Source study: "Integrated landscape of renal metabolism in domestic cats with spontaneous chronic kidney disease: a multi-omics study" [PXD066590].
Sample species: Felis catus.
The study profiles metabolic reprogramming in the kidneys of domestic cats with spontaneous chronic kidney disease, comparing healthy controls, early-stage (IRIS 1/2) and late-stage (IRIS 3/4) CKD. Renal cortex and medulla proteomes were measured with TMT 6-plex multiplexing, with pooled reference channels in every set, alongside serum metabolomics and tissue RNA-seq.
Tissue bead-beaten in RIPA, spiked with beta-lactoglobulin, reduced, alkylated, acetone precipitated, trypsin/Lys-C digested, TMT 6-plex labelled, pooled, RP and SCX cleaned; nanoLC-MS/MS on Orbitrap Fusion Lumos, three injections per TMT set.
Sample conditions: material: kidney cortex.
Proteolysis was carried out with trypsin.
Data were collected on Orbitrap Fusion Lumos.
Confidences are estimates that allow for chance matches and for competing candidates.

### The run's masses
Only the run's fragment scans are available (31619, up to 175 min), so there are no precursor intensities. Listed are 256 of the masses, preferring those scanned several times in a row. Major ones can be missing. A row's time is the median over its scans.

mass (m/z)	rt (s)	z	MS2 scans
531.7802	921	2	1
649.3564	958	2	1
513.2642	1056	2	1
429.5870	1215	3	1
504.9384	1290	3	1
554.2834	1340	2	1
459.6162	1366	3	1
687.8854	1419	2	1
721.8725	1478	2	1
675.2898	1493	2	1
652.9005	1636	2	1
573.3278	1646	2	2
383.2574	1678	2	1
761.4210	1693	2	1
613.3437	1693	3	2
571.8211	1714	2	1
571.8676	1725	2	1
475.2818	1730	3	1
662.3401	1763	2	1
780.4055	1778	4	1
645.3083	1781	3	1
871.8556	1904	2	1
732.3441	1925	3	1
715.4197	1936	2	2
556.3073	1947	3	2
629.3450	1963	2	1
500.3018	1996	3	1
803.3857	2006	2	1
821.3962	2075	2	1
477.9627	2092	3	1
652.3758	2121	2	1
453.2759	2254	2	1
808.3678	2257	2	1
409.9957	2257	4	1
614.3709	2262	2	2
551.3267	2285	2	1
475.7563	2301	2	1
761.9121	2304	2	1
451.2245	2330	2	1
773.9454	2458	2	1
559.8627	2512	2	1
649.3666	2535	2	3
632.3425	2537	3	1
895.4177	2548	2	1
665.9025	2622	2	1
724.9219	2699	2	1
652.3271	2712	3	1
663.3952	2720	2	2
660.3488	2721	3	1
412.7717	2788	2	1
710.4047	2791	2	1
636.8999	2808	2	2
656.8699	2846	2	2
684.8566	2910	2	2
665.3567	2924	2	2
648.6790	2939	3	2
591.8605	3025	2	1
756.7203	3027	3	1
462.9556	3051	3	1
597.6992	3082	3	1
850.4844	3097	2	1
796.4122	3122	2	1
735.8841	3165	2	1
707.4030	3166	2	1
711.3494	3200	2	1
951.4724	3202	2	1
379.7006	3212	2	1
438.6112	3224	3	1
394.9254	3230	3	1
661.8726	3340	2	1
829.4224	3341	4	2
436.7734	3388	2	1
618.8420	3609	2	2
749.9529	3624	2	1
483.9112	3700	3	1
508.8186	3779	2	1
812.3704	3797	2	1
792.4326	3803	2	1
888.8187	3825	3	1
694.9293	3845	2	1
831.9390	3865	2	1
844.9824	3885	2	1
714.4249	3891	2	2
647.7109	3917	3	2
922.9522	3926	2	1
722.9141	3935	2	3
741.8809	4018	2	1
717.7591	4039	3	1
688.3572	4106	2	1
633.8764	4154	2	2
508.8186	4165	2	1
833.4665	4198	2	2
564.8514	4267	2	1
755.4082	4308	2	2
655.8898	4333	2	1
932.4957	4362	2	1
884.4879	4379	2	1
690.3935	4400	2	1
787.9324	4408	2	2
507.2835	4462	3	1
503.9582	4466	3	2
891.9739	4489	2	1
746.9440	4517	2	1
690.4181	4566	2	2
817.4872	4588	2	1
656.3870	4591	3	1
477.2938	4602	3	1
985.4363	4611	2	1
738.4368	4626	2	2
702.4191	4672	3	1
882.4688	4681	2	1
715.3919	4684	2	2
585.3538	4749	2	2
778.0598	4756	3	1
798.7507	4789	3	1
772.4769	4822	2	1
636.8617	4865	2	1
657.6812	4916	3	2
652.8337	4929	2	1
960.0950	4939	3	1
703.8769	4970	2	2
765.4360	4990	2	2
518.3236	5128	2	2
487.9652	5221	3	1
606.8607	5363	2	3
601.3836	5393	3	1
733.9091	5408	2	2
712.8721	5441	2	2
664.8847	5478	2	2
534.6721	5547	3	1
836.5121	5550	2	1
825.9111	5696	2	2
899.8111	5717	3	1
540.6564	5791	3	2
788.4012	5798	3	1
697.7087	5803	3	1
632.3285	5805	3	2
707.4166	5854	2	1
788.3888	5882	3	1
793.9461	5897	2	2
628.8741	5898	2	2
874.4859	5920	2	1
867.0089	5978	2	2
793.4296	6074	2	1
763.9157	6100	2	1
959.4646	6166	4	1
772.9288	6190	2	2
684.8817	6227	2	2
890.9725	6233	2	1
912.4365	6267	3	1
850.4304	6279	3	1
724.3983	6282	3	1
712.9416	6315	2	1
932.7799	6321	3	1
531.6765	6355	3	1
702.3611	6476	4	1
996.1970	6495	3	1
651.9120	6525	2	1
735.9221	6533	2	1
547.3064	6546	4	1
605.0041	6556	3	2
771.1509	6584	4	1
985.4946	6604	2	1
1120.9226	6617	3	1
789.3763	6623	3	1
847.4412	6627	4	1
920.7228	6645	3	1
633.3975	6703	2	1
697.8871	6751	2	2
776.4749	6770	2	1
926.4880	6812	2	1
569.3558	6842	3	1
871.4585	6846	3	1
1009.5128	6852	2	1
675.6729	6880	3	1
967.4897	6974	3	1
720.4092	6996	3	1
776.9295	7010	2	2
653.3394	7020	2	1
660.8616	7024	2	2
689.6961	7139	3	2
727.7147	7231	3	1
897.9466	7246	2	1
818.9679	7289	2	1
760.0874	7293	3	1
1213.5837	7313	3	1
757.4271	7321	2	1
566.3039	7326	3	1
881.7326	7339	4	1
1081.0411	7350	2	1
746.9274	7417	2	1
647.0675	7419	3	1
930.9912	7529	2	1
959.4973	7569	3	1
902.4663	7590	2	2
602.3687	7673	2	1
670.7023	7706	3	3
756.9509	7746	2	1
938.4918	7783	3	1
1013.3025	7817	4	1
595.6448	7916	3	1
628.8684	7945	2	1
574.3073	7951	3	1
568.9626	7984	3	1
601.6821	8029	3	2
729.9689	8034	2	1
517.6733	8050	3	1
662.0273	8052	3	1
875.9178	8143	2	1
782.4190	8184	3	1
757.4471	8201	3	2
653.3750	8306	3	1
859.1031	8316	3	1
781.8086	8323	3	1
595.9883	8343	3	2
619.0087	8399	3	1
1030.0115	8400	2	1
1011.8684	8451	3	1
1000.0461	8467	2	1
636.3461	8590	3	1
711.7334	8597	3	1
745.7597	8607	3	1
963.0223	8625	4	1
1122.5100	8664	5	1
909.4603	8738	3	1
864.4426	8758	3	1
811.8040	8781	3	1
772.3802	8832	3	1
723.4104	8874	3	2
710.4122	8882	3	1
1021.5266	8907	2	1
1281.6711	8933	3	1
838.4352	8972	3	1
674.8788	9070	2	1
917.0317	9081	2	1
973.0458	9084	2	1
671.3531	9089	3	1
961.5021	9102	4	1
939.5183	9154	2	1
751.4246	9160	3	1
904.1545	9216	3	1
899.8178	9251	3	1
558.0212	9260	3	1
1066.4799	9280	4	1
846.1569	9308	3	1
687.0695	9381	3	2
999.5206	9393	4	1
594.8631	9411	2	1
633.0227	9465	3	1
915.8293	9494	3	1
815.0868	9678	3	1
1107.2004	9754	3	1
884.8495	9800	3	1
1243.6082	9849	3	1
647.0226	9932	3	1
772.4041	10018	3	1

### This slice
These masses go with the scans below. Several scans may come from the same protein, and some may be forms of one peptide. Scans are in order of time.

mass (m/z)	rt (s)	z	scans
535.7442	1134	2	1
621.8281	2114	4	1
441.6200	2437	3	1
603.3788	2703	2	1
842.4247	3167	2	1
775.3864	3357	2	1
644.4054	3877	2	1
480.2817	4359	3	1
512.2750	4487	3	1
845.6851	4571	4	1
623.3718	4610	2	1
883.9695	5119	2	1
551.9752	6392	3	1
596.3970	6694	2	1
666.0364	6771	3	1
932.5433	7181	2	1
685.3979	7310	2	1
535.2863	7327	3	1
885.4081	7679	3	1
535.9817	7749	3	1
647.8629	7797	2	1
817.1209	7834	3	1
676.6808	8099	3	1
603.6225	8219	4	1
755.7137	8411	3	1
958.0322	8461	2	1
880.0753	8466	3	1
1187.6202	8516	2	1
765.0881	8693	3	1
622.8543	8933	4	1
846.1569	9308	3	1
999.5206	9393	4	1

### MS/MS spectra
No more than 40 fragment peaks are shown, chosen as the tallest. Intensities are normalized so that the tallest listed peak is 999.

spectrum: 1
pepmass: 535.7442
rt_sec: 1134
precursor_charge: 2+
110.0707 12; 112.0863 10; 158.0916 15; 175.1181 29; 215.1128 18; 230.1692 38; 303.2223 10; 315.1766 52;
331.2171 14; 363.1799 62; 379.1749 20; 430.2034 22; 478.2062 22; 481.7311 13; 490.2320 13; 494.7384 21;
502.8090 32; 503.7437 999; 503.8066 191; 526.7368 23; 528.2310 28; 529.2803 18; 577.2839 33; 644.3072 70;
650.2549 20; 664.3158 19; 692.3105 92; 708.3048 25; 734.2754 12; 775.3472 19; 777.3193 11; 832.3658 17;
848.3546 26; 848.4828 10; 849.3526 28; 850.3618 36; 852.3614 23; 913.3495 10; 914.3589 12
Peak annotations:
* 175.1181 = y1 +R
* 363.1799 = y3 +MG
* 478.2062 = y4 +D
* 331.2171 = b1 +(tmt)-T
* 708.3048 = b4 +M(ox)DD
* 158.0916 = y1-17
* 215.1128 = y2-17
* 529.2803 = b3-64
* 644.3072 = b4-64
* 775.3472 = b5-64
* 832.3658 = b6-64
* 303.2223 = a1
* 503.7437 = prec-64^2
* 526.7368 = prec-18^2
* 112.0863 = imm R-17
* 230.1692 = tag ion
Likeliest peptide: (tmt)-TM(ox)DDMGR (prob. 0.50); else (tmt)-TMDDM(ox)GR (prob. 0.40)
Source protein: Amine oxidase (MAOB, A0ABI7VS46)

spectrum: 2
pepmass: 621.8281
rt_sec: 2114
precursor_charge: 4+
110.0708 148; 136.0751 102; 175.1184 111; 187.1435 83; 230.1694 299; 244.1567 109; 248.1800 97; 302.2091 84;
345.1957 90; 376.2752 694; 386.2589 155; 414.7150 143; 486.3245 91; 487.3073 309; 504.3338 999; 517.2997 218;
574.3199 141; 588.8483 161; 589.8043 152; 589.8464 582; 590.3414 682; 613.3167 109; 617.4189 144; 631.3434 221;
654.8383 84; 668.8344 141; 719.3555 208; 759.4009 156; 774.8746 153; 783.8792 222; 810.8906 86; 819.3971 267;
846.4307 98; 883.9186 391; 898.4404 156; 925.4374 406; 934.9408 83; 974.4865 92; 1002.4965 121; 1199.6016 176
Peak annotations:
* 376.2752 = y1 +K(tmt)
* 504.3338 = y2 +Q
* 617.4189 = y3 +I
* 386.2589 = b2 +(tmt)-GV
* 517.2997 = b3 +M
* 574.3199 = b4 +G
* 631.3434 = b5 +G
* 759.4009 = b6 +Q
* 846.4307 = b7 +S
* 974.4865 = b9 +AG
* 1199.6016 = b11 +PQ
* 668.8344 = b12^2 +H
* 719.3555 = b13^2 +T
* 783.8792 = b14^2 +E
* 819.3971 = b15^2 +A
* 883.9186 = b16^2 +E
* 486.3245 = y2-18
* 487.3073 = y2-17
* 244.1567 = y2-17^2
* 774.8746 = b14-18^2
* 810.8906 = b15-17^2
* 925.4374 = b17-18^2
* 110.0708 = imm H
* 230.1694 = tag ion
Likeliest peptide: (tmt)-GVMGGQSAGPQHTEAETIQK(tmt) (prob. 0.99)
Source protein: General vesicular transport factor p115 (USO1, A0ABI7X9N0)

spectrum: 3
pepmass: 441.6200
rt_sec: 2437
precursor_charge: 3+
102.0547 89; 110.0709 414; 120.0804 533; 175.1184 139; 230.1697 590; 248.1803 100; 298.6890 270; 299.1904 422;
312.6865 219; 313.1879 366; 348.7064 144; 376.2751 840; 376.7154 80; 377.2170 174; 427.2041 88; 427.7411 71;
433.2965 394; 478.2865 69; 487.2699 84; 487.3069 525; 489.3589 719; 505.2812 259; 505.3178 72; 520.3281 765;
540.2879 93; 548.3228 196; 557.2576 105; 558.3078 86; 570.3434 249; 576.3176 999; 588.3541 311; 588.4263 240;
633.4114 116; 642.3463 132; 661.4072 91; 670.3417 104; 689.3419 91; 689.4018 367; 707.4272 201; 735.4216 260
Peak annotations:
* 376.2751 = y1 +K(tmt)
* 489.3589 = y2 +L
* 588.4263 = y3 +V
* 487.3069 = b2 +K(tmt)E
* 588.3541 = b3 +T
* 735.4216 = b4 +F
* 570.3434 = b3-18
* 707.4272 = a4
* 102.0547 = imm E
* 120.0804 = imm F
* 230.1697 = tag ion
Likeliest peptide: K(tmt)ETFVLK(tmt) (prob. 0.85); else something else (prob. 0.15)
Source protein: Rho GDP dissociation inhibitor beta (ARHGDIB, A0ABI7ZW65)

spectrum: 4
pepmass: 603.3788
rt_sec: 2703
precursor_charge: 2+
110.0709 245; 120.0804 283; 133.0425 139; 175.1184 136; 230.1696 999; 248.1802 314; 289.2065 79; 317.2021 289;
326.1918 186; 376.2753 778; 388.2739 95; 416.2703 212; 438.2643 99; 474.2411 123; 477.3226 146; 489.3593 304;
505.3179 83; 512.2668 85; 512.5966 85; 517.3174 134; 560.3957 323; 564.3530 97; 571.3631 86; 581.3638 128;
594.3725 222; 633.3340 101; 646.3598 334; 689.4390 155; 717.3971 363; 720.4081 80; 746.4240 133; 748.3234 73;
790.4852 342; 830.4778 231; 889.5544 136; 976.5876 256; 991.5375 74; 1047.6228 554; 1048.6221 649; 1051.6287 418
Peak annotations:
* 376.2753 = y1 +K(tmt)
* 489.3593 = y2 +L
* 560.3957 = y3 +A
* 689.4390 = y4 +E
* 790.4852 = y5 +T
* 889.5544 = y6 +V
* 317.2021 = b1 +(tmt)-S
* 416.2703 = b2 +V
* 517.3174 = b3 +T
* 646.3598 = b4 +E
* 717.3971 = b5 +A
* 830.4778 = b6 +L
* 289.2065 = a1
* 388.2739 = a2
* 594.3725 = prec-18^2
* 230.1696 = tag ion
Likeliest peptide: (tmt)-SVTEALK(tmt) (prob. 0.99)
Source protein: Ribosome-recycling factor, mitochondrial (MRRF, A0ABI7X879)

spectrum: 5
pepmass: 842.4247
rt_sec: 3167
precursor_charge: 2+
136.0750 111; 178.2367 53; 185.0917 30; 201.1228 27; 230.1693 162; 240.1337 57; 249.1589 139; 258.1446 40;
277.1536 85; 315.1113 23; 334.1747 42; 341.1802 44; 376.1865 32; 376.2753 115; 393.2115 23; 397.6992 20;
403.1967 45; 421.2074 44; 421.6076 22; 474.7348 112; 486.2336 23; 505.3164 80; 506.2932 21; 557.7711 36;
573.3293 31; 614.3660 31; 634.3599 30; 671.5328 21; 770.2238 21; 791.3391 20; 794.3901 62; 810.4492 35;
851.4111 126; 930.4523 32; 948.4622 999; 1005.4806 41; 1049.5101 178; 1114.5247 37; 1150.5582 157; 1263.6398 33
Peak annotations:
* 376.2753 = y1 +K(tmt)
* 505.3164 = y2 +E
* 634.3599 = y3 +E
* 794.3901 = y4 +C(cam)
* 851.4111 = y5 +G
* 948.4622 = y6 +P
* 474.7348 = y6^2
* 1049.5101 = y7 +T
* 1150.5582 = y8 +T
* 1263.6398 = y9 +L
* 277.1536 = b2 +YL
* 334.1747 = b3 +G
* 421.2074 = b4 +S
* 930.4523 = y6-18
* 403.1967 = b4-18
* 249.1589 = a2
* 393.2115 = a4
* 201.1228 = int SL
* 240.1337 = int LGS-18
* 258.1446 = int LGS
* 315.1113 = int PGC(cam)
* 136.0750 = imm Y
* 230.1693 = tag ion
Likeliest peptide: YLGSLTTPGC(cam)EEK(tmt) (prob. 0.99)
Source protein: Carbonic anhydrase (CA4, A0ABI7XS31)

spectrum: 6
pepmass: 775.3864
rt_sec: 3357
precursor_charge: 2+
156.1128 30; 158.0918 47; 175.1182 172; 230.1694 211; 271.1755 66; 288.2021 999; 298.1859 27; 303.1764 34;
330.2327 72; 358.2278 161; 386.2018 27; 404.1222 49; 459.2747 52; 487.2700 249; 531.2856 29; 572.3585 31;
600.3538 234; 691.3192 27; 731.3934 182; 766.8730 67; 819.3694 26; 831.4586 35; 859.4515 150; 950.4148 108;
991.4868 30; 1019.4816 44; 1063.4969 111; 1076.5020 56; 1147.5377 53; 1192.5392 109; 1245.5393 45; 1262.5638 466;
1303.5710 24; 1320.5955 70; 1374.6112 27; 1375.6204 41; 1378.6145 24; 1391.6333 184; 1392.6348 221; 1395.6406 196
Peak annotations:
* 175.1182 = y1 +R
* 288.2021 = y2 +L
* 531.2856 = y5 +GAD
* 691.3192 = y6 +C(cam)
* 819.3694 = y7 +Q
* 950.4148 = y8 +M
* 1063.4969 = y9 +L
* 1192.5392 = y10 +E
* 358.2278 = b1 +(tmt)-Q
* 487.2700 = b2 +E
* 600.3538 = b3 +L
* 731.3934 = b4 +M
* 859.4515 = b5 +Q
* 1019.4816 = b6 +C(cam)
* 1076.5020 = b7 +G
* 1147.5377 = b8 +A
* 1262.5638 = b9 +D
* 158.0918 = y1-17
* 271.1755 = y2-17
* 386.2018 = y3-17
* 1245.5393 = b9-17
* 330.2327 = a1
* 459.2747 = a2
* 572.3585 = a3
* 831.4586 = a5
* 991.4868 = a6
* 766.8730 = prec-17^2
* 404.1222 = int C(cam)GAD
* 230.1694 = tag ion
Likeliest peptide: (tmt)-QELMQC(cam)GADLR (prob. 0.99)
Source protein: Uridine phosphorylase 1 (UPP1, A0ABI7XSI2)

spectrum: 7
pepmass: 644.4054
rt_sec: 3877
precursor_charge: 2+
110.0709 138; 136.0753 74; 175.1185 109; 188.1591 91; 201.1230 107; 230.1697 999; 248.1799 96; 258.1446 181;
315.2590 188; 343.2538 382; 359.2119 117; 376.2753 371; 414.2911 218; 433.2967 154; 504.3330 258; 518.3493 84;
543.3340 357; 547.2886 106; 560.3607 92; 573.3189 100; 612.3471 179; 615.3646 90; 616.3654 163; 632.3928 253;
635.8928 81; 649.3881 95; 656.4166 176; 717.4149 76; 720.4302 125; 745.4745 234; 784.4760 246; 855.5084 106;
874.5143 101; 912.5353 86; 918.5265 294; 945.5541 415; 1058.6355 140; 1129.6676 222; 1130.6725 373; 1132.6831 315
Peak annotations:
* 376.2753 = y1 +K(tmt)
* 433.2967 = y2 +G
* 504.3330 = y3 +A
* 632.3928 = y4 +Q
* 745.4745 = y5 +L
* 874.5143 = y6 +E
* 945.5541 = y7 +A
* 343.2538 = b1 +(tmt)-L
* 414.2911 = b2 +A
* 543.3340 = b3 +E
* 656.4166 = b4 +L
* 784.4760 = b5 +Q
* 855.5084 = b6 +A
* 912.5353 = b7 +G
* 615.3646 = y4-17
* 315.2590 = a1
* 635.8928 = prec-17^2
* 230.1697 = tag ion
Likeliest peptide: (tmt)-LAELQAGK(tmt) (prob. 0.99)
Source protein: Glucosidase 2 subunit beta (PRKCSH, A0ABI7ZR54)

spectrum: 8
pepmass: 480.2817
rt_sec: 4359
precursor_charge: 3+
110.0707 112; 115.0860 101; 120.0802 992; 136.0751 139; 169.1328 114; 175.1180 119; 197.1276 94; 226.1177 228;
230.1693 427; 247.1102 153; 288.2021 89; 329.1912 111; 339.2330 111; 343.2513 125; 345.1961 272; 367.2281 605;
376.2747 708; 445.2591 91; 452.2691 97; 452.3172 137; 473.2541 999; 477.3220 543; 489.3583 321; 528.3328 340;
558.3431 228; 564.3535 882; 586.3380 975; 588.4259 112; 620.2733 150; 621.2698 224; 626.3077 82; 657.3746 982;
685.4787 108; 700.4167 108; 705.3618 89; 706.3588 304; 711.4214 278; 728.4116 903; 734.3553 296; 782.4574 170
Peak annotations:
* 376.2747 = y1 +K(tmt)
* 477.3220 = y2 +T
* 564.3535 = y3 +S
* 711.4214 = y4 +F
* 782.4574 = y5 +A
* 345.1961 = b1 +(tmt)-D
* 473.2541 = b2 +Q
* 586.3380 = b3 +I
* 657.3746 = b4 +A
* 728.4116 = b5 +A
* 445.2591 = a2
* 558.3431 = a3
* 700.4167 = a5
* 120.0802 = imm F
* 230.1693 = tag ion
Likeliest peptide: (tmt)-DQIAAFSTK(tmt) (prob. 0.99)
Source protein: Carbonic anhydrase (CA4, A0ABI7XS31)

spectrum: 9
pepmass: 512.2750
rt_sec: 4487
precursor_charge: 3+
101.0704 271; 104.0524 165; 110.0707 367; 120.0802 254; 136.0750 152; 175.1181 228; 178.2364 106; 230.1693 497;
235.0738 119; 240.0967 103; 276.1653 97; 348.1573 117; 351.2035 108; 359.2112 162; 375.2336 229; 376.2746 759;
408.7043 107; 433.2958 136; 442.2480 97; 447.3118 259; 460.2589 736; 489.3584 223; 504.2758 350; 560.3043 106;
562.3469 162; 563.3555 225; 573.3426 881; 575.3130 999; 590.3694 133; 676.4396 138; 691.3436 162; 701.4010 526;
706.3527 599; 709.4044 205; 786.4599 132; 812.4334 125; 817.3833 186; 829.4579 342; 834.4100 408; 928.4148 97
Peak annotations:
* 175.1181 = y1 +R
* 276.1653 = y2 +T
* 375.2336 = y3 +V
* 504.2758 = y4 +E
* 575.3130 = y5 +A
* 706.3527 = y6 +M
* 834.4100 = y7 +Q
* 359.2112 = b1 +(tmt)-E
* 460.2589 = b2 +T
* 573.3426 = b3 +L
* 701.4010 = b4 +Q
* 829.4579 = b5 +Q
* 817.3833 = y7-17
* 408.7043 = y7-18^2
* 442.2480 = b2-18
* 812.4334 = b5-17
* 101.0704 = imm Q
* 104.0524 = imm M
* 230.1693 = tag ion
Likeliest peptide: (tmt)-ETLQQMAEVTR (prob. 0.99)
Source protein: Glucosidase 2 subunit beta (PRKCSH, A0ABI7ZR54)

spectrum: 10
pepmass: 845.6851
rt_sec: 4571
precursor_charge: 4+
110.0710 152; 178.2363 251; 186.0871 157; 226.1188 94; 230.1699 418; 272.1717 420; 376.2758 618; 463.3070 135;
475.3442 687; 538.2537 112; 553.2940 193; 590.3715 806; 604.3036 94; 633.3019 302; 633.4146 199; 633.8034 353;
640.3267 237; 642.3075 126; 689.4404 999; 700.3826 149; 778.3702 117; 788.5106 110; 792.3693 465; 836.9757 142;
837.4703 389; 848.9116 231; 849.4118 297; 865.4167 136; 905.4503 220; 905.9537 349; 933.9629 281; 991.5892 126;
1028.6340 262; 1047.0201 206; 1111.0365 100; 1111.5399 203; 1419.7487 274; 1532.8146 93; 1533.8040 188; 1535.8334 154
Peak annotations:
* 376.2758 = y1 +K(tmt)
* 475.3442 = y2 +V
* 590.3715 = y3 +D
* 689.4404 = y4 +V
* 788.5106 = y5 +V
* 553.2940 = b3 +(tmt)-EGH
* 640.3267 = b4 +S
* 642.3075 = b11^2
* 792.3693 = b13^2 +YH
* 848.9116 = b14^2 +L
* 905.4503 = b15^2 +L
* 933.9629 = b16^2 +G
* 1111.0365 = b19^2 +PQE
* 633.3019 = b11-18^2
* 186.0871 = int GQ
* 226.1188 = int PQ
* 110.0710 = imm H
* 230.1699 = tag ion
* 633.8034 = b11-18^2+i
* 849.4118 = b14^2+i
* 905.9537 = b15^2+i
* 1111.5399 = b19^2+i
Likeliest peptide: (tmt)-EGHSPEGSTATYHLLGPQEEGQGVVDVK(tmt) (prob. 0.99)
Source protein: Peroxisomal membrane protein PEX14 (PEX14, A0ABI8A219)

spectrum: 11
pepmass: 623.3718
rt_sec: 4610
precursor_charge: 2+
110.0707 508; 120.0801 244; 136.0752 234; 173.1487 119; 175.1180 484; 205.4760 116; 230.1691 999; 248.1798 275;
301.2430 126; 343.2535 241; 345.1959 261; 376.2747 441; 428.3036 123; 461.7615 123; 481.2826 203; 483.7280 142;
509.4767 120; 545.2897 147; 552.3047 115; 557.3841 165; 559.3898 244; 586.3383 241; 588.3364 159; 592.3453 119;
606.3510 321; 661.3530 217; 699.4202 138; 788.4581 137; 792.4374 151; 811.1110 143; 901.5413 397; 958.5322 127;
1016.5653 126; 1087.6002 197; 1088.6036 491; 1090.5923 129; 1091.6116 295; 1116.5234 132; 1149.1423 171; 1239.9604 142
Peak annotations:
* 175.1180 = y1 +R
* 788.4581 = y7
* 901.5413 = y8 +L
* 345.1959 = b1 +(tmt)-D
* 586.3383 = b3 +LQ
* 699.4202 = b4 +L
* 958.5322 = b7 +GTT
* 230.1691 = tag ion
Likeliest peptide: (tmt)-DLQLGTTLR (prob. 0.99)
Source protein: ubiquitinyl hydrolase 1 (USP8, A0ABI7XGB8)

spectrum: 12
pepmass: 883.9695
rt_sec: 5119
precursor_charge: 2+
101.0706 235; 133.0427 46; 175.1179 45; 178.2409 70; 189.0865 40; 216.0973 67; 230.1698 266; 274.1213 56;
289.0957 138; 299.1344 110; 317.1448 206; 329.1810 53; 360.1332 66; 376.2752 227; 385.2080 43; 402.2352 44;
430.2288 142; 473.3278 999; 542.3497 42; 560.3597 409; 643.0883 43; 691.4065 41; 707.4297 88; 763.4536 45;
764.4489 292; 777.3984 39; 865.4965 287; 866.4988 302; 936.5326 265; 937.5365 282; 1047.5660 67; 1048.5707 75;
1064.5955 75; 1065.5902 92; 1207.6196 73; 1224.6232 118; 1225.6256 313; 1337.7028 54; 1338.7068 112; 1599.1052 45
Peak annotations:
* 376.2752 = y1 +K(tmt)
* 473.3278 = y2 +P
* 560.3597 = y3 +S
* 707.4297 = y4 +F
* 764.4489 = y5 +G
* 865.4965 = y6 +T
* 936.5326 = y7 +A
* 1064.5955 = y8 +Q
* 1224.6232 = y9 +C(cam)
* 1337.7028 = y10 +L
* 189.0865 = b2 +TS
* 317.1448 = b3 +Q
* 430.2288 = b4 +L
* 542.3497 = y3-18
* 1047.5660 = y8-17
* 299.1344 = b3-18
* 402.2352 = a4
* 216.0973 = int SQ
* 274.1213 = int LC(cam)
* 289.0957 = int C(cam)Q
* 329.1810 = int SQL
* 360.1332 = int C(cam)QA
* 101.0706 = imm Q
* 133.0427 = imm C(cam)
* 230.1698 = tag ion
* 866.4988 = y6+i
* 937.5365 = y7+i
* 1048.5707 = y8-17+i
* 1065.5902 = y8+i
Likeliest peptide: TSQLLC(cam)QATGFSPK(tmt) (prob. 0.99)
Source protein: Ig-like domain-containing protein (A0ABI7Y275)

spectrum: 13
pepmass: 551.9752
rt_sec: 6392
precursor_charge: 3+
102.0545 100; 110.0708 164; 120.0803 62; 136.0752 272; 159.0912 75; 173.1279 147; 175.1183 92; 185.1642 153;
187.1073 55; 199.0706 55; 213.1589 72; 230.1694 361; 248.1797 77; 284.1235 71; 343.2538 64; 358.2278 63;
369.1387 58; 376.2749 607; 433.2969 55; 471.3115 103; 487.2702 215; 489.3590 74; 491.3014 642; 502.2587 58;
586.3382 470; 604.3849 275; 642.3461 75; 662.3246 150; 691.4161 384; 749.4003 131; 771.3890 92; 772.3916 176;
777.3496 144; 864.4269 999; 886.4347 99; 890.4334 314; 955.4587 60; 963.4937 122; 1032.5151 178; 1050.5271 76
Peak annotations:
* 376.2749 = y1 +K(tmt)
* 491.3014 = y2 +D
* 604.3849 = y3 +L
* 691.4161 = y4 +S
* 343.2538 = b1 +(tmt)-I
* 471.3115 = b2 +Q
* 586.3382 = b3 +D
* 749.4003 = b4 +Y
* 864.4269 = b5 +D
* 963.4937 = b6 +V
* 1050.5271 = b7 +S
* 1032.5151 = b7-18
* 187.1073 = int VS
* 136.0752 = imm Y
* 230.1694 = tag ion
Likeliest peptide: (tmt)-IQDYDVSLDK(tmt) (prob. 0.99)
Source protein: Ubiquitin carboxyl-terminal hydrolase 7 (USP7, A0ABI7WNU8)

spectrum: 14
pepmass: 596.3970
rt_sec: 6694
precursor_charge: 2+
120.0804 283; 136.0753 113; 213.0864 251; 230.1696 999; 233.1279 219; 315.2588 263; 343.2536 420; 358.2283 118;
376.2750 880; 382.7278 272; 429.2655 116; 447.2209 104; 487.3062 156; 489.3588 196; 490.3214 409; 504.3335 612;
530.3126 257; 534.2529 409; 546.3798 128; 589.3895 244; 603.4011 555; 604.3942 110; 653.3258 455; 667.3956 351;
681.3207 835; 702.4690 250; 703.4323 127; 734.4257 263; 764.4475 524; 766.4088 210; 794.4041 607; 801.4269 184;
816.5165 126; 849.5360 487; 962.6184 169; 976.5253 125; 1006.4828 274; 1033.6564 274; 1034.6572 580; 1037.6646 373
Peak annotations:
* 376.2750 = y1 +K(tmt)
* 489.3588 = y2 +I
* 546.3798 = y3 +G
* 603.4011 = y4 +G
* 702.4690 = y5 +V
* 849.5360 = y6 +F
* 343.2536 = b1 +(tmt)-L
* 490.3214 = b2 +F
* 589.3895 = b3 +V
* 703.4323 = b5 +GG
* 816.5165 = b6 +I
* 315.2588 = a1
* 120.0804 = imm F
* 230.1696 = tag ion
Likeliest peptide: (tmt)-LFVGGIK(tmt) (prob. 0.45); else (tmt)-IFVGGIK(tmt) (prob. 0.45)
Source protein: Heterogeneous nuclear ribonucleoproteins A2/B1 (HNRNPA2B1, A0ABI7XMU6)

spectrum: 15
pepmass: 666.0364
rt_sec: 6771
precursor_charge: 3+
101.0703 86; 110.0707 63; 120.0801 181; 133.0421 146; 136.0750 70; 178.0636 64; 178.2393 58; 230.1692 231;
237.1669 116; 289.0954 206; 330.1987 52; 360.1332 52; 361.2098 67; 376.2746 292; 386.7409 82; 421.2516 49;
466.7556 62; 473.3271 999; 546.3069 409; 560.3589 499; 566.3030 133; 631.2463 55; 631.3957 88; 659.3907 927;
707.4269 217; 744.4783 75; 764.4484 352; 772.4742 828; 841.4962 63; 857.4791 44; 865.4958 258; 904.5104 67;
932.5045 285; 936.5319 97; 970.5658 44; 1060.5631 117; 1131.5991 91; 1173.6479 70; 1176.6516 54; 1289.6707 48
Against scan 12, this peptide measures about 229.16 Da heavier. The peaks in common include that scan's y1, y2, y3, y4, y5, y6 and y7. Shifted by that mass: that scan's b3 to 546.3069, b4 to 659.3907.
Peak annotations:
* 376.2746 = y1 +K(tmt)
* 473.3271 = y2 +P
* 237.1669 = y2^2
* 560.3589 = y3 +S
* 707.4269 = y4 +F
* 764.4484 = y5 +G
* 865.4958 = y6 +T
* 936.5319 = y7 +A
* 546.3069 = b3 +(tmt)-TSQ
* 659.3907 = b4 +L
* 772.4742 = b5 +L
* 932.5045 = b6 +C(cam)
* 1060.5631 = b7 +Q
* 1131.5991 = b8 +A
* 1289.6707 = b10 +TG
* 631.3957 = a4
* 744.4783 = a5
* 904.5104 = a6
* 289.0954 = int C(cam)Q
* 360.1332 = int C(cam)QA
* 101.0703 = imm Q
* 120.0801 = imm F
* 133.0421 = imm C(cam)
* 230.1692 = tag ion
Likeliest peptide: (tmt)-TSQLLC(cam)QATGFSPK(tmt) (prob. 0.99)
Source protein: Ig-like domain-containing protein (A0ABI7Y275)

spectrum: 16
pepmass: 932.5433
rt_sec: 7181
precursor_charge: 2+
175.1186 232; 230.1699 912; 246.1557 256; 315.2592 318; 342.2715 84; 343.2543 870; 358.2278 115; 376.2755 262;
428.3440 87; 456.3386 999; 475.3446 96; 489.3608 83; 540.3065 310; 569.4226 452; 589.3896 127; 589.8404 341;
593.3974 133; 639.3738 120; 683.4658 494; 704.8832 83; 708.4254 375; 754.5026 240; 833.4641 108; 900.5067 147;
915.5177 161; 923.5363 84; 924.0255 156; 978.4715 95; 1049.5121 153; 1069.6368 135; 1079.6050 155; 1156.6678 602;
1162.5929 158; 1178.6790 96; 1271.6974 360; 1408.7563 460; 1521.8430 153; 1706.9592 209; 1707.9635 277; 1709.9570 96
Peak annotations:
* 175.1186 = y1 +R
* 246.1557 = y2 +A
* 1069.6368 = y10
* 1156.6678 = y11 +S
* 1271.6974 = y12 +D
* 1408.7563 = y13 +H
* 704.8832 = y13^2
* 1521.8430 = y14 +L
* 343.2543 = b1 +(tmt)-L
* 456.3386 = b2 +L
* 593.3974 = b3 +H
* 708.4254 = b4 +D
* 1079.6050 = b8
* 540.3065 = b8^2
* 1178.6790 = b9 +V
* 589.8404 = b9^2
* 639.3738 = b10^2 +V
* 315.2592 = a1
* 428.3440 = a2
* 923.5363 = prec-18^2
* 924.0255 = prec-17^2
* 230.1699 = tag ion
Likeliest peptide: (tmt)-LLHDSGLNVVVLEAR (prob. 0.99)
Source protein: Amine oxidase (MAOB, A0ABI7VS46)

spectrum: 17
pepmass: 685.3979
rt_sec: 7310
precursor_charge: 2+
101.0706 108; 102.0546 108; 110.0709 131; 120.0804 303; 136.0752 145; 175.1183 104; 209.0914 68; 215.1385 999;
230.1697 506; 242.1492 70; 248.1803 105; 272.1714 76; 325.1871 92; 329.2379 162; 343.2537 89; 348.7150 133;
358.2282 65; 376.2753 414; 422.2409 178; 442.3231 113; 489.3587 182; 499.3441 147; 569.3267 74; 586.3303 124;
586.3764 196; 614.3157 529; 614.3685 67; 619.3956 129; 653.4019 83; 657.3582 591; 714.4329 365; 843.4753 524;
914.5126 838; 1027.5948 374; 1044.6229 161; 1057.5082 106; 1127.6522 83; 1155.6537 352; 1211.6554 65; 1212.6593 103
Peak annotations:
* 215.1385 = y2 +PV
* 329.2379 = b1 +(tmt)-V
* 442.3231 = b2 +L
* 499.3441 = b3 +G
* 586.3764 = b4 +S
* 714.4329 = b5 +Q
* 843.4753 = b6 +E
* 914.5126 = b7 +A
* 1027.5948 = b8 +L
* 1155.6537 = b9 +Q
* 325.1871 = y3-18
* 1127.6522 = a9
* 242.1492 = int LQ
* 101.0706 = imm Q
* 102.0546 = imm E
* 230.1697 = tag ion
Likeliest peptide: (tmt)-VLGSQEALQPV (prob. 0.99)
Source protein: Amine oxidase (MAOB, A0ABI7VS46)

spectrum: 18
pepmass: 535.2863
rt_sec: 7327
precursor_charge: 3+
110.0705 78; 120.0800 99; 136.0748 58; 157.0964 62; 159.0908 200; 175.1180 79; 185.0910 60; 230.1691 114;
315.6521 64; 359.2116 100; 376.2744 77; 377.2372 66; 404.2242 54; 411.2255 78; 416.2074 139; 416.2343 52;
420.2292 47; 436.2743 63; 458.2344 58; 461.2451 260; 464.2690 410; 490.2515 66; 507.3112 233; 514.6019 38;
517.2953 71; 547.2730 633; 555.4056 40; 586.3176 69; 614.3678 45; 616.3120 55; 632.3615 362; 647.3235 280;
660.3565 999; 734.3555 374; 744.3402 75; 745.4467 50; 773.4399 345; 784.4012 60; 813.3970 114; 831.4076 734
Peak annotations:
* 175.1180 = y1 +R
* 404.2242 = y4 +GAT
* 461.2451 = y5 +G
* 647.3235 = y6 +W
* 734.3555 = y7 +S
* 831.4076 = y8 +P
* 416.2074 = y8^2
* 359.2116 = b1 +(tmt)-E
* 490.2515 = b2 +M
* 547.2730 = b3 +G
* 660.3565 = b4 +I
* 773.4399 = b5 +I
* 315.6521 = y6-17^2
* 813.3970 = y8-18
* 632.3615 = a4
* 745.4467 = a5
* 157.0964 = int PS-28
* 185.0910 = int PS
* 159.0908 = imm W
* 230.1691 = tag ion
Likeliest peptide: (tmt)-EMGIIPSWGGATR (prob. 0.99)
Source protein: Ethylmalonyl-CoA decarboxylase (ECHDC1, A0ABI7XGP5)

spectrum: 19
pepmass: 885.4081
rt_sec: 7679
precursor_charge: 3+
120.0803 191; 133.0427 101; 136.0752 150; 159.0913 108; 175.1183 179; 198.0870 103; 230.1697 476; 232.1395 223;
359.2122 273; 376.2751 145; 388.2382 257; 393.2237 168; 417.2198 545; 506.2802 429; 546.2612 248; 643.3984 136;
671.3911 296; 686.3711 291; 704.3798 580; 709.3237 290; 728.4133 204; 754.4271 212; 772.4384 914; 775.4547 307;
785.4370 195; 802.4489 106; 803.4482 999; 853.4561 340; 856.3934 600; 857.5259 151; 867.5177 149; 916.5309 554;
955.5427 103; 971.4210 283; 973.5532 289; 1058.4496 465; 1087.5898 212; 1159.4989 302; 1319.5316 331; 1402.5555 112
Peak annotations:
* 175.1183 = y1 +R
* 232.1395 = y2 +G
* 417.2198 = y4 +GQ
* 546.2612 = y5 +E
* 709.3237 = y6 +Y
* 856.3934 = y7 +F
* 971.4210 = y8 +D
* 1058.4496 = y9 +S
* 1159.4989 = y10 +T
* 1319.5316 = y11 +C(cam)
* 359.2122 = b1 +(tmt)-E
* 506.2802 = b2 +F
* 704.3798 = b4 +PT
* 803.4482 = b5 +V
* 916.5309 = b6 +L
* 973.5532 = b7 +G
* 1087.5898 = b8 +N
* 686.3711 = b4-18
* 785.4370 = b5-18
* 955.5427 = b7-18
* 775.4547 = a5
* 120.0803 = imm F
* 133.0427 = imm C(cam)
* 136.0752 = imm Y
* 230.1697 = tag ion
Likeliest peptide: (tmt)-EFPTVLGNTM(ox)C(cam)TSDFYEGQGR (prob. 0.99)
Source protein: Uridine phosphorylase 1 (UPP1, A0ABI7XSI2)

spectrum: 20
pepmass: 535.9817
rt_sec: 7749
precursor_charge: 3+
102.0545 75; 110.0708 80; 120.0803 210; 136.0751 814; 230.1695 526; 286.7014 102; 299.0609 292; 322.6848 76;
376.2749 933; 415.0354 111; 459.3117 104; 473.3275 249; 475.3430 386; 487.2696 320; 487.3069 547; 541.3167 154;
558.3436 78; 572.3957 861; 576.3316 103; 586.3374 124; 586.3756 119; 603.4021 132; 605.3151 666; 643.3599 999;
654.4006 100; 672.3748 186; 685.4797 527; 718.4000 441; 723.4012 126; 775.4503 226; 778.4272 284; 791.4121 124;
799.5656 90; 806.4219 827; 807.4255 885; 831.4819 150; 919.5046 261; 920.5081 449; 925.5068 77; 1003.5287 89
Peak annotations:
* 376.2749 = y1 +K(tmt)
* 475.3430 = y2 +V
* 603.4021 = y3 +Q
* 775.4503 = y5 +GD
* 605.3151 = b3 +(tmt)-IM(ox)D
* 718.4000 = b4 +L
* 831.4819 = b5 +L
* 1003.5287 = b7 +GD
* 586.3756 = y3-17
* 541.3167 = b3-64
* 654.4006 = b4-64
* 230.1695 = tag ion
Likeliest peptide: (tmt)-IM(ox)DLLGDQVK(tmt) (prob. 0.99)
Source protein: Amine oxidase (MAOB, A0ABI7VS46)

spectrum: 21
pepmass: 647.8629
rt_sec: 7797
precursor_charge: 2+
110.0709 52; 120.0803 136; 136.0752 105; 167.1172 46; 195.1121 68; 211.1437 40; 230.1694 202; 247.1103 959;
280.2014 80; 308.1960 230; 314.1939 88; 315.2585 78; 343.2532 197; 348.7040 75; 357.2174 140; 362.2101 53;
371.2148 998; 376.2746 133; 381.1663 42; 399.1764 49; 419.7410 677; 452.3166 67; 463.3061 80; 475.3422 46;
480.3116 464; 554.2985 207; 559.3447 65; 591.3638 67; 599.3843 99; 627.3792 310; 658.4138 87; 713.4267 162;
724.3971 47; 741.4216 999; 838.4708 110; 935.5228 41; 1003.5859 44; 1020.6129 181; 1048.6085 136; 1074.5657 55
Peak annotations:
* 247.1103 = y2 +PM
* 554.2985 = y5 +PPL
* 343.2532 = b1 +(tmt)-I
* 480.3116 = b2 +H
* 627.3792 = b3 +F
* 741.4216 = b4 +N
* 371.2148 = b4^2
* 838.4708 = b5 +P
* 419.7410 = b5^2
* 935.5228 = b6 +P
* 1048.6085 = b7 +L
* 724.3971 = b4-17
* 362.2101 = b4-18^2
* 315.2585 = a1
* 452.3166 = a2
* 599.3843 = a3
* 713.4267 = a4
* 1020.6129 = a7
* 167.1172 = int PP-28
* 195.1121 = int PP
* 211.1437 = int PL
* 308.1960 = int PPL
* 399.1764 = int HFN
* 110.0709 = imm H
* 120.0803 = imm F
* 230.1694 = tag ion
Likeliest peptide: (tmt)-IHFNPPLPM (prob. 0.99)
Source protein: Amine oxidase (MAOB, A0ABI7VS46)

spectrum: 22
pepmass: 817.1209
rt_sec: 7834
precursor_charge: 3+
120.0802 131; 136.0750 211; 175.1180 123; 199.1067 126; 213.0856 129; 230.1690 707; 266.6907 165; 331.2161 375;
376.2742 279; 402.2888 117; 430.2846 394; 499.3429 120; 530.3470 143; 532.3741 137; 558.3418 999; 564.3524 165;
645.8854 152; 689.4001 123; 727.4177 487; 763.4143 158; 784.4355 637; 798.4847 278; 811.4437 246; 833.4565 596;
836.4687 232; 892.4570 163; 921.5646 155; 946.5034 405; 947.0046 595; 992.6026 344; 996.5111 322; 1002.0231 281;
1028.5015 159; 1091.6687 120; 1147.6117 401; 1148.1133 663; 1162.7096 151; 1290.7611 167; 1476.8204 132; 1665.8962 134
Peak annotations:
* 175.1180 = y1 +R
* 532.3741 = y2 +K(tmt)
* 266.6907 = y2^2
* 921.5646 = y5 +FLE
* 992.6026 = y6 +A
* 1091.6687 = y7 +V
* 1162.7096 = y8 +A
* 1290.7611 = y10 +GA
* 645.8854 = y10^2
* 727.4177 = y11^2 +Y
* 1665.8962 = y13 +PD
* 833.4565 = y13^2
* 946.5034 = y15^2 +PE
* 331.2161 = b1 +(tmt)-T
* 430.2846 = b2 +V
* 558.3418 = b3 +Q
* 784.4355 = b5 +PE
* 996.5111 = b7 +PD
* 1002.0231 = y16-17^2
* 402.2888 = a2
* 530.3470 = a3
* 811.4437 = prec-17^3
* 213.0856 = int PD
* 120.0802 = imm F
* 136.0750 = imm Y
* 230.1690 = tag ion
* 947.0046 = y15^2+i
Likeliest peptide: (tmt)-TVQPEPDYGAAVAFLEK(tmt)R (prob. 0.99)
Source protein: N-acyl-aliphatic-L-amino acid amidohydrolase (GFUS, A0ABI8A0W7)

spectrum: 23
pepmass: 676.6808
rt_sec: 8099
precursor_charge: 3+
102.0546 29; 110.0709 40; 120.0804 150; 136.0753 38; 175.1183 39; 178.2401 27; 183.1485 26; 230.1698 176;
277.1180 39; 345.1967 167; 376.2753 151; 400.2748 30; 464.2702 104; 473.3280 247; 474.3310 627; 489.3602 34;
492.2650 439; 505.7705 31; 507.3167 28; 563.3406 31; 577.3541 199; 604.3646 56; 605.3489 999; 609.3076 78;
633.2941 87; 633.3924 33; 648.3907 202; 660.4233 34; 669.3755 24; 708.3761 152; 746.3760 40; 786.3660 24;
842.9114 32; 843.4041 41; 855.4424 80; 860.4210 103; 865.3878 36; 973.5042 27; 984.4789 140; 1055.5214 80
Peak annotations:
* 175.1183 = y1 +R
* 633.2941 = y5
* 746.3760 = y6 +I
* 860.4210 = y7 +N
* 973.5042 = y8 +I
* 609.3076 = b3 +(tmt)-YSE
* 708.3761 = b4 +V
* 855.4424 = b5 +F
* 984.4789 = b6 +E
* 1055.5214 = b7 +A
* 102.0546 = imm E
* 120.0804 = imm F
* 136.0753 = imm Y
* 230.1698 = tag ion
Likeliest peptide: (tmt)-YSEVFEAINITNNER (prob. 0.99)
Source protein: Casein kinase II subunit alpha (CSNK2A2, A0ABI7VXT8)

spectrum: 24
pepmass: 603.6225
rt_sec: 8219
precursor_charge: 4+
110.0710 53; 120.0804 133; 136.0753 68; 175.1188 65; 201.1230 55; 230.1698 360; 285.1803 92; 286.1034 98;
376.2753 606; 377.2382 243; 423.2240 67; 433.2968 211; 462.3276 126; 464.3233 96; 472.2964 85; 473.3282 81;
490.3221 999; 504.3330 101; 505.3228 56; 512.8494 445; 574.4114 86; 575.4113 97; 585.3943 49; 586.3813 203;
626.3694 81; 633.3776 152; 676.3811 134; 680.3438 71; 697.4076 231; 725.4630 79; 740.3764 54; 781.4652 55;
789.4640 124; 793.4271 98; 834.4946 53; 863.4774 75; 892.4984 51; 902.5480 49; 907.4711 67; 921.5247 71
Peak annotations:
* 376.2753 = y1 +K(tmt)
* 473.3282 = y2 +P
* 464.3233 = y4^2 +PK(tmt)
* 512.8494 = y5^2 +P
* 586.3813 = y6^2 +F
* 472.2964 = b2 +(tmt)-EI
* 626.3694 = b4 +PG
* 697.4076 = b5 +A
* 504.3330 = y5-17^2
* 863.4774 = b7-18
* 120.0804 = imm F
* 230.1698 = tag ion
Likeliest peptide: (tmt)-EIPGAPSVFIFPPK(tmt)PK(tmt) (prob. 0.99)
Source protein: IgG constant region (A0A291NHE9)

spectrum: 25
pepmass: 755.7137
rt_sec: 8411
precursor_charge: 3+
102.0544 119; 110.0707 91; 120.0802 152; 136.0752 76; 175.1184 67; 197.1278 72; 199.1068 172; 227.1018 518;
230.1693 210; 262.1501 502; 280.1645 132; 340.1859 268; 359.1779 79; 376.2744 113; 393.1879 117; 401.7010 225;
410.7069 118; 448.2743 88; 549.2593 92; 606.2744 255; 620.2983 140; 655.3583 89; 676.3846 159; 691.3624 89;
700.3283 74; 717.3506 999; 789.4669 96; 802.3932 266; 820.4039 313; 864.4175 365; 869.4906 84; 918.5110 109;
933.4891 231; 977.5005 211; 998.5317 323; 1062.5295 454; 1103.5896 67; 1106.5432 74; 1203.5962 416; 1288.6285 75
Peak annotations:
* 175.1184 = y1 +R
* 262.1501 = y2 +S
* 549.2593 = y5 +ATD
* 620.2983 = y6 +A
* 717.3506 = y7 +P
* 359.1779 = y7^2
* 864.4175 = y8 +F
* 977.5005 = y9 +I
* 1106.5432 = y10 +E
* 1203.5962 = y11 +P
* 606.2744 = b3 +(tmt)-DM(ox)N
* 820.4039 = b5 +LT
* 933.4891 = b6 +L
* 1062.5295 = b7 +E
* 1288.6285 = b9 +PE
* 700.3283 = y7-17
* 655.3583 = b4-64
* 802.3932 = b5-18
* 869.4906 = b6-64
* 998.5317 = b7-64
* 199.1068 = int EP-28
* 227.1018 = int EP
* 340.1859 = int LEP
* 102.0544 = imm E
* 120.0802 = imm F
* 230.1693 = tag ion
Likeliest peptide: (tmt)-DM(ox)NLTLEPEIFPAATDSR (prob. 0.99)
Source protein: N-acyl-aliphatic-L-amino acid amidohydrolase (GFUS, A0ABI8A0W7)

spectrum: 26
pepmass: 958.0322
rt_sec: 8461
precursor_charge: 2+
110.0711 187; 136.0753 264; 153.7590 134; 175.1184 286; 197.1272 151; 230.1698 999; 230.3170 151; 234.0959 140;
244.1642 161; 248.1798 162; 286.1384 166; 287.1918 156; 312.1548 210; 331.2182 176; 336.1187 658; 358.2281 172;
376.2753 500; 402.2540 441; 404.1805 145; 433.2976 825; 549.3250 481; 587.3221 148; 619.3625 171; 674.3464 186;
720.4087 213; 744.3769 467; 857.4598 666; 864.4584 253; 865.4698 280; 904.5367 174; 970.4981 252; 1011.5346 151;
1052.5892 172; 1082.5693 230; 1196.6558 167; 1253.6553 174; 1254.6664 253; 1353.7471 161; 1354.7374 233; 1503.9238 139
Peak annotations:
* 376.2753 = y1 +K(tmt)
* 433.2976 = y2 +G
* 619.3625 = y4 +AD
* 720.4087 = y5 +T
* 904.5367 = y7 +AI
* 1253.6553 = y10 +SDF
* 331.2182 = b1 +(tmt)-T
* 402.2540 = b2 +A
* 549.3250 = b3 +F
* 864.4584 = b6 +ISD
* 1011.5346 = b7 +F
* 1082.5693 = b8 +A
* 230.1698 = tag ion
* 1254.6664 = y10+i
Likeliest peptide: (tmt)-TAFISDFAITADGK(tmt) (prob. 0.99)
Source protein: Inter-alpha-trypsin inhibitor heavy chain H1 (ITIH1, A0ABI8AD18)

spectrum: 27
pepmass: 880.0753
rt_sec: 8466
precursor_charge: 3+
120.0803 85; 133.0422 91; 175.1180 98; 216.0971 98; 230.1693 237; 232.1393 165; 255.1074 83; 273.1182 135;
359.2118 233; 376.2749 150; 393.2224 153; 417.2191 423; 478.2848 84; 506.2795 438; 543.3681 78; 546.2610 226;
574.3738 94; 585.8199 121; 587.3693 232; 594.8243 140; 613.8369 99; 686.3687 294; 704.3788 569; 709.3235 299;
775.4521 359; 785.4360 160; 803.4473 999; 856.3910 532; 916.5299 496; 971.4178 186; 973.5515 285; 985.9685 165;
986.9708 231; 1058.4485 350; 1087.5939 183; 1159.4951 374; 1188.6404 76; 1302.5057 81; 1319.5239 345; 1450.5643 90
Compared with scan 19, the neutral mass is about 16.00 Da lighter. The peaks in common include that scan's y4, y5, y6, y7, y8, y9, y10 and y11.
Peak annotations:
* 175.1180 = y1 +R
* 232.1393 = y2 +G
* 417.2191 = y4 +GQ
* 546.2610 = y5 +E
* 709.3235 = y6 +Y
* 856.3910 = y7 +F
* 971.4178 = y8 +D
* 1058.4485 = y9 +S
* 1159.4951 = y10 +T
* 1319.5239 = y11 +C(cam)
* 1450.5643 = y12 +M
* 359.2118 = b1 +(tmt)-E
* 506.2795 = b2 +F
* 704.3788 = b4 +PT
* 803.4473 = b5 +V
* 916.5299 = b6 +L
* 973.5515 = b7 +G
* 1087.5939 = b8 +N
* 1188.6404 = b9 +T
* 1302.5057 = y11-17
* 686.3687 = b4-18
* 785.4360 = b5-18
* 478.2848 = a2
* 775.4521 = a5
* 216.0971 = int NT
* 255.1074 = int GNT-18
* 273.1182 = int GNT
* 120.0803 = imm F
* 133.0422 = imm C(cam)
* 230.1693 = tag ion
Likeliest peptide: (tmt)-EFPTVLGNTMC(cam)TSDFYEGQGR (prob. 0.99)
Source protein: Uridine phosphorylase 1 (UPP1, A0ABI7XSI2)

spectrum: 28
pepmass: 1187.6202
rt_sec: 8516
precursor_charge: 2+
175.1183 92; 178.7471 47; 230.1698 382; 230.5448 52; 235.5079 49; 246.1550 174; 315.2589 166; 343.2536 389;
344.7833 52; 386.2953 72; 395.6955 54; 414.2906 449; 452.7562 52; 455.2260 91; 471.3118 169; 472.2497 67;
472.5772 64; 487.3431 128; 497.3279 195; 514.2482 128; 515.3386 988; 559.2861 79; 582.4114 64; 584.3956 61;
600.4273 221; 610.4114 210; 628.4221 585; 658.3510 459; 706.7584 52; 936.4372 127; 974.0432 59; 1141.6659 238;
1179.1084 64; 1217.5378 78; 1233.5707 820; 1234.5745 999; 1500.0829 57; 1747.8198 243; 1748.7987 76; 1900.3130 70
Peak annotations:
* 175.1183 = y1 +R
* 246.1550 = y2 +A
* 472.2497 = y4 +PE
* 559.2861 = y5 +S
* 658.3510 = y6 +V
* 936.4372 = y8 +YD
* 1233.5707 = y11 +PAE
* 343.2536 = b1 +(tmt)-L
* 414.2906 = b2 +A
* 515.3386 = b3 +T
* 628.4221 = b4 +L
* 1141.6659 = b9
* 455.2260 = y4-17
* 497.3279 = b3-18
* 610.4114 = b4-18
* 315.2589 = a1
* 386.2953 = a2
* 487.3431 = a3
* 600.4273 = a4
* 1179.1084 = prec-17^2
* 514.2482 = int PSTLD
* 230.1698 = tag ion
* 1234.5745 = y11+i
Likeliest peptide: (tmt)-LATLPSTLDPAEYDVSPEAR (prob. 0.99)
Source protein: NADH dehydrogenase [ubiquinone] 1 beta subcomplex subunit 4 (NDUFB4, A0ABI7YHT9)

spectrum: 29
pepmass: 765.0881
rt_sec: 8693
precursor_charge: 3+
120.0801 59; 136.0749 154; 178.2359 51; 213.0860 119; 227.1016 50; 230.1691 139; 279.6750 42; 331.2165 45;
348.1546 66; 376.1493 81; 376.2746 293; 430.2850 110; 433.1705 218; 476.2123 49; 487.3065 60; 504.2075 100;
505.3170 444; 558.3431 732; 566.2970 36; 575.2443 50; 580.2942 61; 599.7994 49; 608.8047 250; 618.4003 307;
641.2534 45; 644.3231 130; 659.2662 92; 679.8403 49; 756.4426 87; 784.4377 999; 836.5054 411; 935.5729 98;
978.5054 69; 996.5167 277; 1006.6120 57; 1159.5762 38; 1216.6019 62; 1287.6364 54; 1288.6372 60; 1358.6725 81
Relative to scan 22, the neutral mass is about 156.10 Da lighter. Shared peaks include that scan's b1, b2, b3, b5 and b7. Moved by the same mass: scan 22's y2 to 376.2746 (y1 here), y6 to 836.5054 (y5 here), y7 to 935.5729 (y6 here), y8 to 1006.6120 (y7 here).
Peak annotations:
* 376.2746 = y1 +K(tmt)
* 505.3170 = y2 +E
* 618.4003 = y3 +L
* 836.5054 = y5 +AF
* 935.5729 = y6 +V
* 1006.6120 = y7 +A
* 331.2165 = b1 +(tmt)-T
* 430.2850 = b2 +V
* 558.3431 = b3 +Q
* 784.4377 = b5 +PE
* 996.5167 = b7 +PD
* 1159.5762 = b8 +Y
* 1216.6019 = b9 +G
* 1287.6364 = b10 +A
* 1358.6725 = b11 +A
* 487.3065 = y2-18
* 978.5054 = b7-18
* 756.4426 = a5
* 213.0860 = int PD
* 227.1016 = int PE
* 376.1493 = int PDY
* 433.1705 = int PDYG
* 504.2075 = int PDYGA
* 575.2443 = int PDYGAA
* 659.2662 = int PEPDYG
* 120.0801 = imm F
* 136.0749 = imm Y
* 230.1691 = tag ion
* 1288.6372 = b10+i
Likeliest peptide: (tmt)-TVQPEPDYGAAVAFLEK(tmt) (prob. 0.99)
Source protein: N-acyl-aliphatic-L-amino acid amidohydrolase (GFUS, A0ABI8A0W7)

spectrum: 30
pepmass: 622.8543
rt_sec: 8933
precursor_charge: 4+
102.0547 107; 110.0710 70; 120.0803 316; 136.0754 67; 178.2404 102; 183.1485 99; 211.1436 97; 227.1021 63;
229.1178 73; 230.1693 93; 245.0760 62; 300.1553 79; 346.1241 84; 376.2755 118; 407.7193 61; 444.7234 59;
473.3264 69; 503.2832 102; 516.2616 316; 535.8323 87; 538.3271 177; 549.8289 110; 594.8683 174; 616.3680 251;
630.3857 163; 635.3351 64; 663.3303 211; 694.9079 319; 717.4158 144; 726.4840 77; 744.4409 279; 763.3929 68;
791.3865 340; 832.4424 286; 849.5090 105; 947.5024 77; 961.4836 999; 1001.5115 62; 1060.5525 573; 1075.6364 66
Peak annotations:
* 376.2755 = y1 +K(tmt)
* 473.3264 = y2 +P
* 726.4840 = y4 +PR
* 1075.6364 = y7 +SYV
* 538.3271 = y7^2
* 594.8683 = y8^2 +L
* 630.3857 = y9^2 +A
* 694.9079 = y10^2 +E
* 744.4409 = y11^2 +V
* 849.5090 = y13^2 +PL
* 516.2616 = b3 +(tmt)-NDG
* 663.3303 = b4 +F
* 791.3865 = b5 +Q
* 635.3351 = a4
* 763.3929 = a5
* 183.1485 = int PL-28
* 211.1436 = int PL
* 229.1178 = int VE
* 300.1553 = int VEA
* 102.0547 = imm E
* 120.0803 = imm F
* 136.0754 = imm Y
* 230.1693 = tag ion
Likeliest peptide: (tmt)-NDGFQPLVEALSYVPRPK(tmt) (prob. 0.99)
Source protein: Carbonic anhydrase (CA4, A0ABI7XS31)

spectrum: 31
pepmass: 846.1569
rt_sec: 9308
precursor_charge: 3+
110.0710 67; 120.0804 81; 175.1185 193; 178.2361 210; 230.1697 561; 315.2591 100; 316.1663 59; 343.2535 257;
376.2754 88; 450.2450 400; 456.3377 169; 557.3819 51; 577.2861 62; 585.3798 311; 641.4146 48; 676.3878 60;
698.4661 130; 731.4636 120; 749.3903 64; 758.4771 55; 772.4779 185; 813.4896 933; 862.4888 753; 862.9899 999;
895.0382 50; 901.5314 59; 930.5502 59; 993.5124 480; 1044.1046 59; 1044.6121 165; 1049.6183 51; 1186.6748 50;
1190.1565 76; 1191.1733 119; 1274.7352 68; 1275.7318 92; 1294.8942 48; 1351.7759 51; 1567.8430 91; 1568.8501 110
Peak annotations:
* 175.1185 = y1 +R
* 450.2450 = y3 +FQ
* 749.3903 = y6 +ALD
* 993.5124 = y8 +PF
* 862.4888 = y12^2
* 343.2535 = b1 +(tmt)-L
* 456.3377 = b2 +L
* 585.3798 = b3 +E
* 698.4661 = b4 +L
* 813.4896 = b5 +D
* 772.4779 = b9^2
* 1044.1046 = b14^2
* 315.2591 = a1
* 557.3819 = a3
* 316.1663 = int PFA
* 731.4636 = int PYLK(tmt)
* 120.0804 = imm F
* 230.1697 = tag ion
* 862.9899 = y12^2+i
Likeliest peptide: (tmt)-LLELDPYLK(tmt)PFALDFQR (prob. 0.99)
Source protein: 1,4-alpha-glucan-branching enzyme (GBE1, Q6T308)

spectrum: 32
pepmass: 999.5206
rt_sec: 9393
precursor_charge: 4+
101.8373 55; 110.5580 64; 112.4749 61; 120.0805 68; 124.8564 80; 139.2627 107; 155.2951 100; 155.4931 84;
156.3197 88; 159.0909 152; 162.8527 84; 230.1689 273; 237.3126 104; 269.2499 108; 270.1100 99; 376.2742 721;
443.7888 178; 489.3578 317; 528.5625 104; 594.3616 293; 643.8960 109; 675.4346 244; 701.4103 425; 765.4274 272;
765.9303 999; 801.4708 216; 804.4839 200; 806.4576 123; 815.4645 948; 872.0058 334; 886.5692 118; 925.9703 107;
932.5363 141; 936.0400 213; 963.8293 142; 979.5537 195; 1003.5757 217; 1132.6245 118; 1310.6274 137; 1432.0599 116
Peak annotations:
* 376.2742 = y1 +K(tmt)
* 489.3578 = y2 +L
* 675.4346 = y3 +W
* 804.4839 = y4 +E
* 932.5363 = y5 +Q
* 1003.5757 = y6 +A
* 1132.6245 = y7 +E
* 886.5692 = b4
* 443.7888 = b4^2
* 594.3616 = b7^2 +IGM
* 643.8960 = b8^2 +V
* 701.4103 = b9^2 +D
* 765.9303 = b10^2 +E
* 815.4645 = b11^2 +V
* 872.0058 = b12^2 +L
* 936.0400 = b13^2 +Q
* 979.5537 = b14^2 +S
* 806.4576 = b11-18^2
* 159.0909 = imm W
* 230.1689 = tag ion
Likeliest peptide: (tmt)-K(tmt)ALDIGMVDEVLQSSGETEC(cam)LEEAQEWLK(tmt) (prob. 0.99)
Source protein: Ethylmalonyl-CoA decarboxylase (ECHDC1, A0ABI7XGP5)

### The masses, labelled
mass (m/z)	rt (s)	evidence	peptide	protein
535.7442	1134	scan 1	(tmt)-TM(ox)DDMGR (site uncertain)	MAOB
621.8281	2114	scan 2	(tmt)-GVMGGQSAGPQHTEAETIQK(tmt)	USO1
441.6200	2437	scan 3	K(tmt)ETFVLK(tmt)	ARHGDIB
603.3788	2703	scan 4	(tmt)-SVTEALK(tmt)	MRRF
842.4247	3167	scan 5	YLGSLTTPGC(cam)EEK(tmt)	CA4
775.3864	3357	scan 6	(tmt)-QELMQC(cam)GADLR	UPP1
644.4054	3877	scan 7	(tmt)-LAELQAGK(tmt)	PRKCSH
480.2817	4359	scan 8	(tmt)-DQIAAFSTK(tmt)	CA4
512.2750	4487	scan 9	(tmt)-ETLQQMAEVTR	PRKCSH
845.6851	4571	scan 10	(tmt)-EGHSPEGSTATYHLLGPQEEGQGVVDVK(tmt)	PEX14
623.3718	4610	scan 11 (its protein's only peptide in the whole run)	(tmt)-DLQLGTTLR	USP8 (rests on one peptide)
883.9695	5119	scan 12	TSQLLC(cam)QATGFSPK(tmt)	Ig-like domain-containing protein (A0ABI7Y275)
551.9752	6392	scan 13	(tmt)-IQDYDVSLDK(tmt)	USP7
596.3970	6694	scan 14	(tmt)-LFVGGIK(tmt) (I or L uncertain)	HNRNPA2B1
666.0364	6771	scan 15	(tmt)-TSQLLC(cam)QATGFSPK(tmt)	Ig-like domain-containing protein (A0ABI7Y275)
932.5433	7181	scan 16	(tmt)-LLHDSGLNVVVLEAR	MAOB
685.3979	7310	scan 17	(tmt)-VLGSQEALQPV	MAOB
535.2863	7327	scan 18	(tmt)-EMGIIPSWGGATR	ECHDC1
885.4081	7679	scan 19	(tmt)-EFPTVLGNTM(ox)C(cam)TSDFYEGQGR	UPP1
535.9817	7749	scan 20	(tmt)-IM(ox)DLLGDQVK(tmt)	MAOB
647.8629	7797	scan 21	(tmt)-IHFNPPLPM	MAOB
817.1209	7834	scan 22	(tmt)-TVQPEPDYGAAVAFLEK(tmt)R	GFUS
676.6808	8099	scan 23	(tmt)-YSEVFEAINITNNER	CSNK2A2
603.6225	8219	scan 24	(tmt)-EIPGAPSVFIFPPK(tmt)PK(tmt)	IgG constant region (A0A291NHE9)
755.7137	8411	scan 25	(tmt)-DM(ox)NLTLEPEIFPAATDSR	GFUS
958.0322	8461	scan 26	(tmt)-TAFISDFAITADGK(tmt)	ITIH1
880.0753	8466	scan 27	(tmt)-EFPTVLGNTMC(cam)TSDFYEGQGR	UPP1
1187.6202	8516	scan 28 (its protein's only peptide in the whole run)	(tmt)-LATLPSTLDPAEYDVSPEAR	NDUFB4 (rests on one peptide)
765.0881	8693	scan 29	(tmt)-TVQPEPDYGAAVAFLEK(tmt)	GFUS
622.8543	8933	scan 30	(tmt)-NDGFQPLVEALSYVPRPK(tmt)	CA4
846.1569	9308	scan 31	(tmt)-LLELDPYLK(tmt)PFALDFQR	GBE1
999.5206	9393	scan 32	(tmt)-K(tmt)ALDIGMVDEVLQSSGETEC(cam)LEEAQEWLK(tmt)	ECHDC1

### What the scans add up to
- Scans 1, 16, 17, 20 and 21: 5 peptides of Amine oxidase (MAOB, A0ABI7VS46). These scans cover residues 24-38, 123-129, 223-232, 274-282 and 373-383 of its 522 residues.
- Scans 5, 8 and 30: 3 peptides of Carbonic anhydrase (CA4, A0ABI7XS31). These scans cover residues 177-194, 221-233 and 248-256 of its 313 residues.
- Scans 6, 19 and 27: 2 peptides of Uridine phosphorylase 1 (UPP1, A0ABI7XSI2). These scans cover residues 227-258 of its 355 residues.
- Scans 7 and 9: 2 peptides of Glucosidase 2 subunit beta (PRKCSH, A0ABI7ZR54). These scans cover residues 124-134 and 158-165 of its 562 residues.
- Scans 18 and 32: 2 peptides of Ethylmalonyl-CoA decarboxylase (ECHDC1, A0ABI7XGP5). These scans cover residues 186-198 and 222-250 of its 307 residues.
- Scans 22, 25 and 29: 3 peptides of N-acyl-aliphatic-L-amino acid amidohydrolase (GFUS, A0ABI8A0W7). These scans cover residues 74-91 and 383-400 of its 458 residues.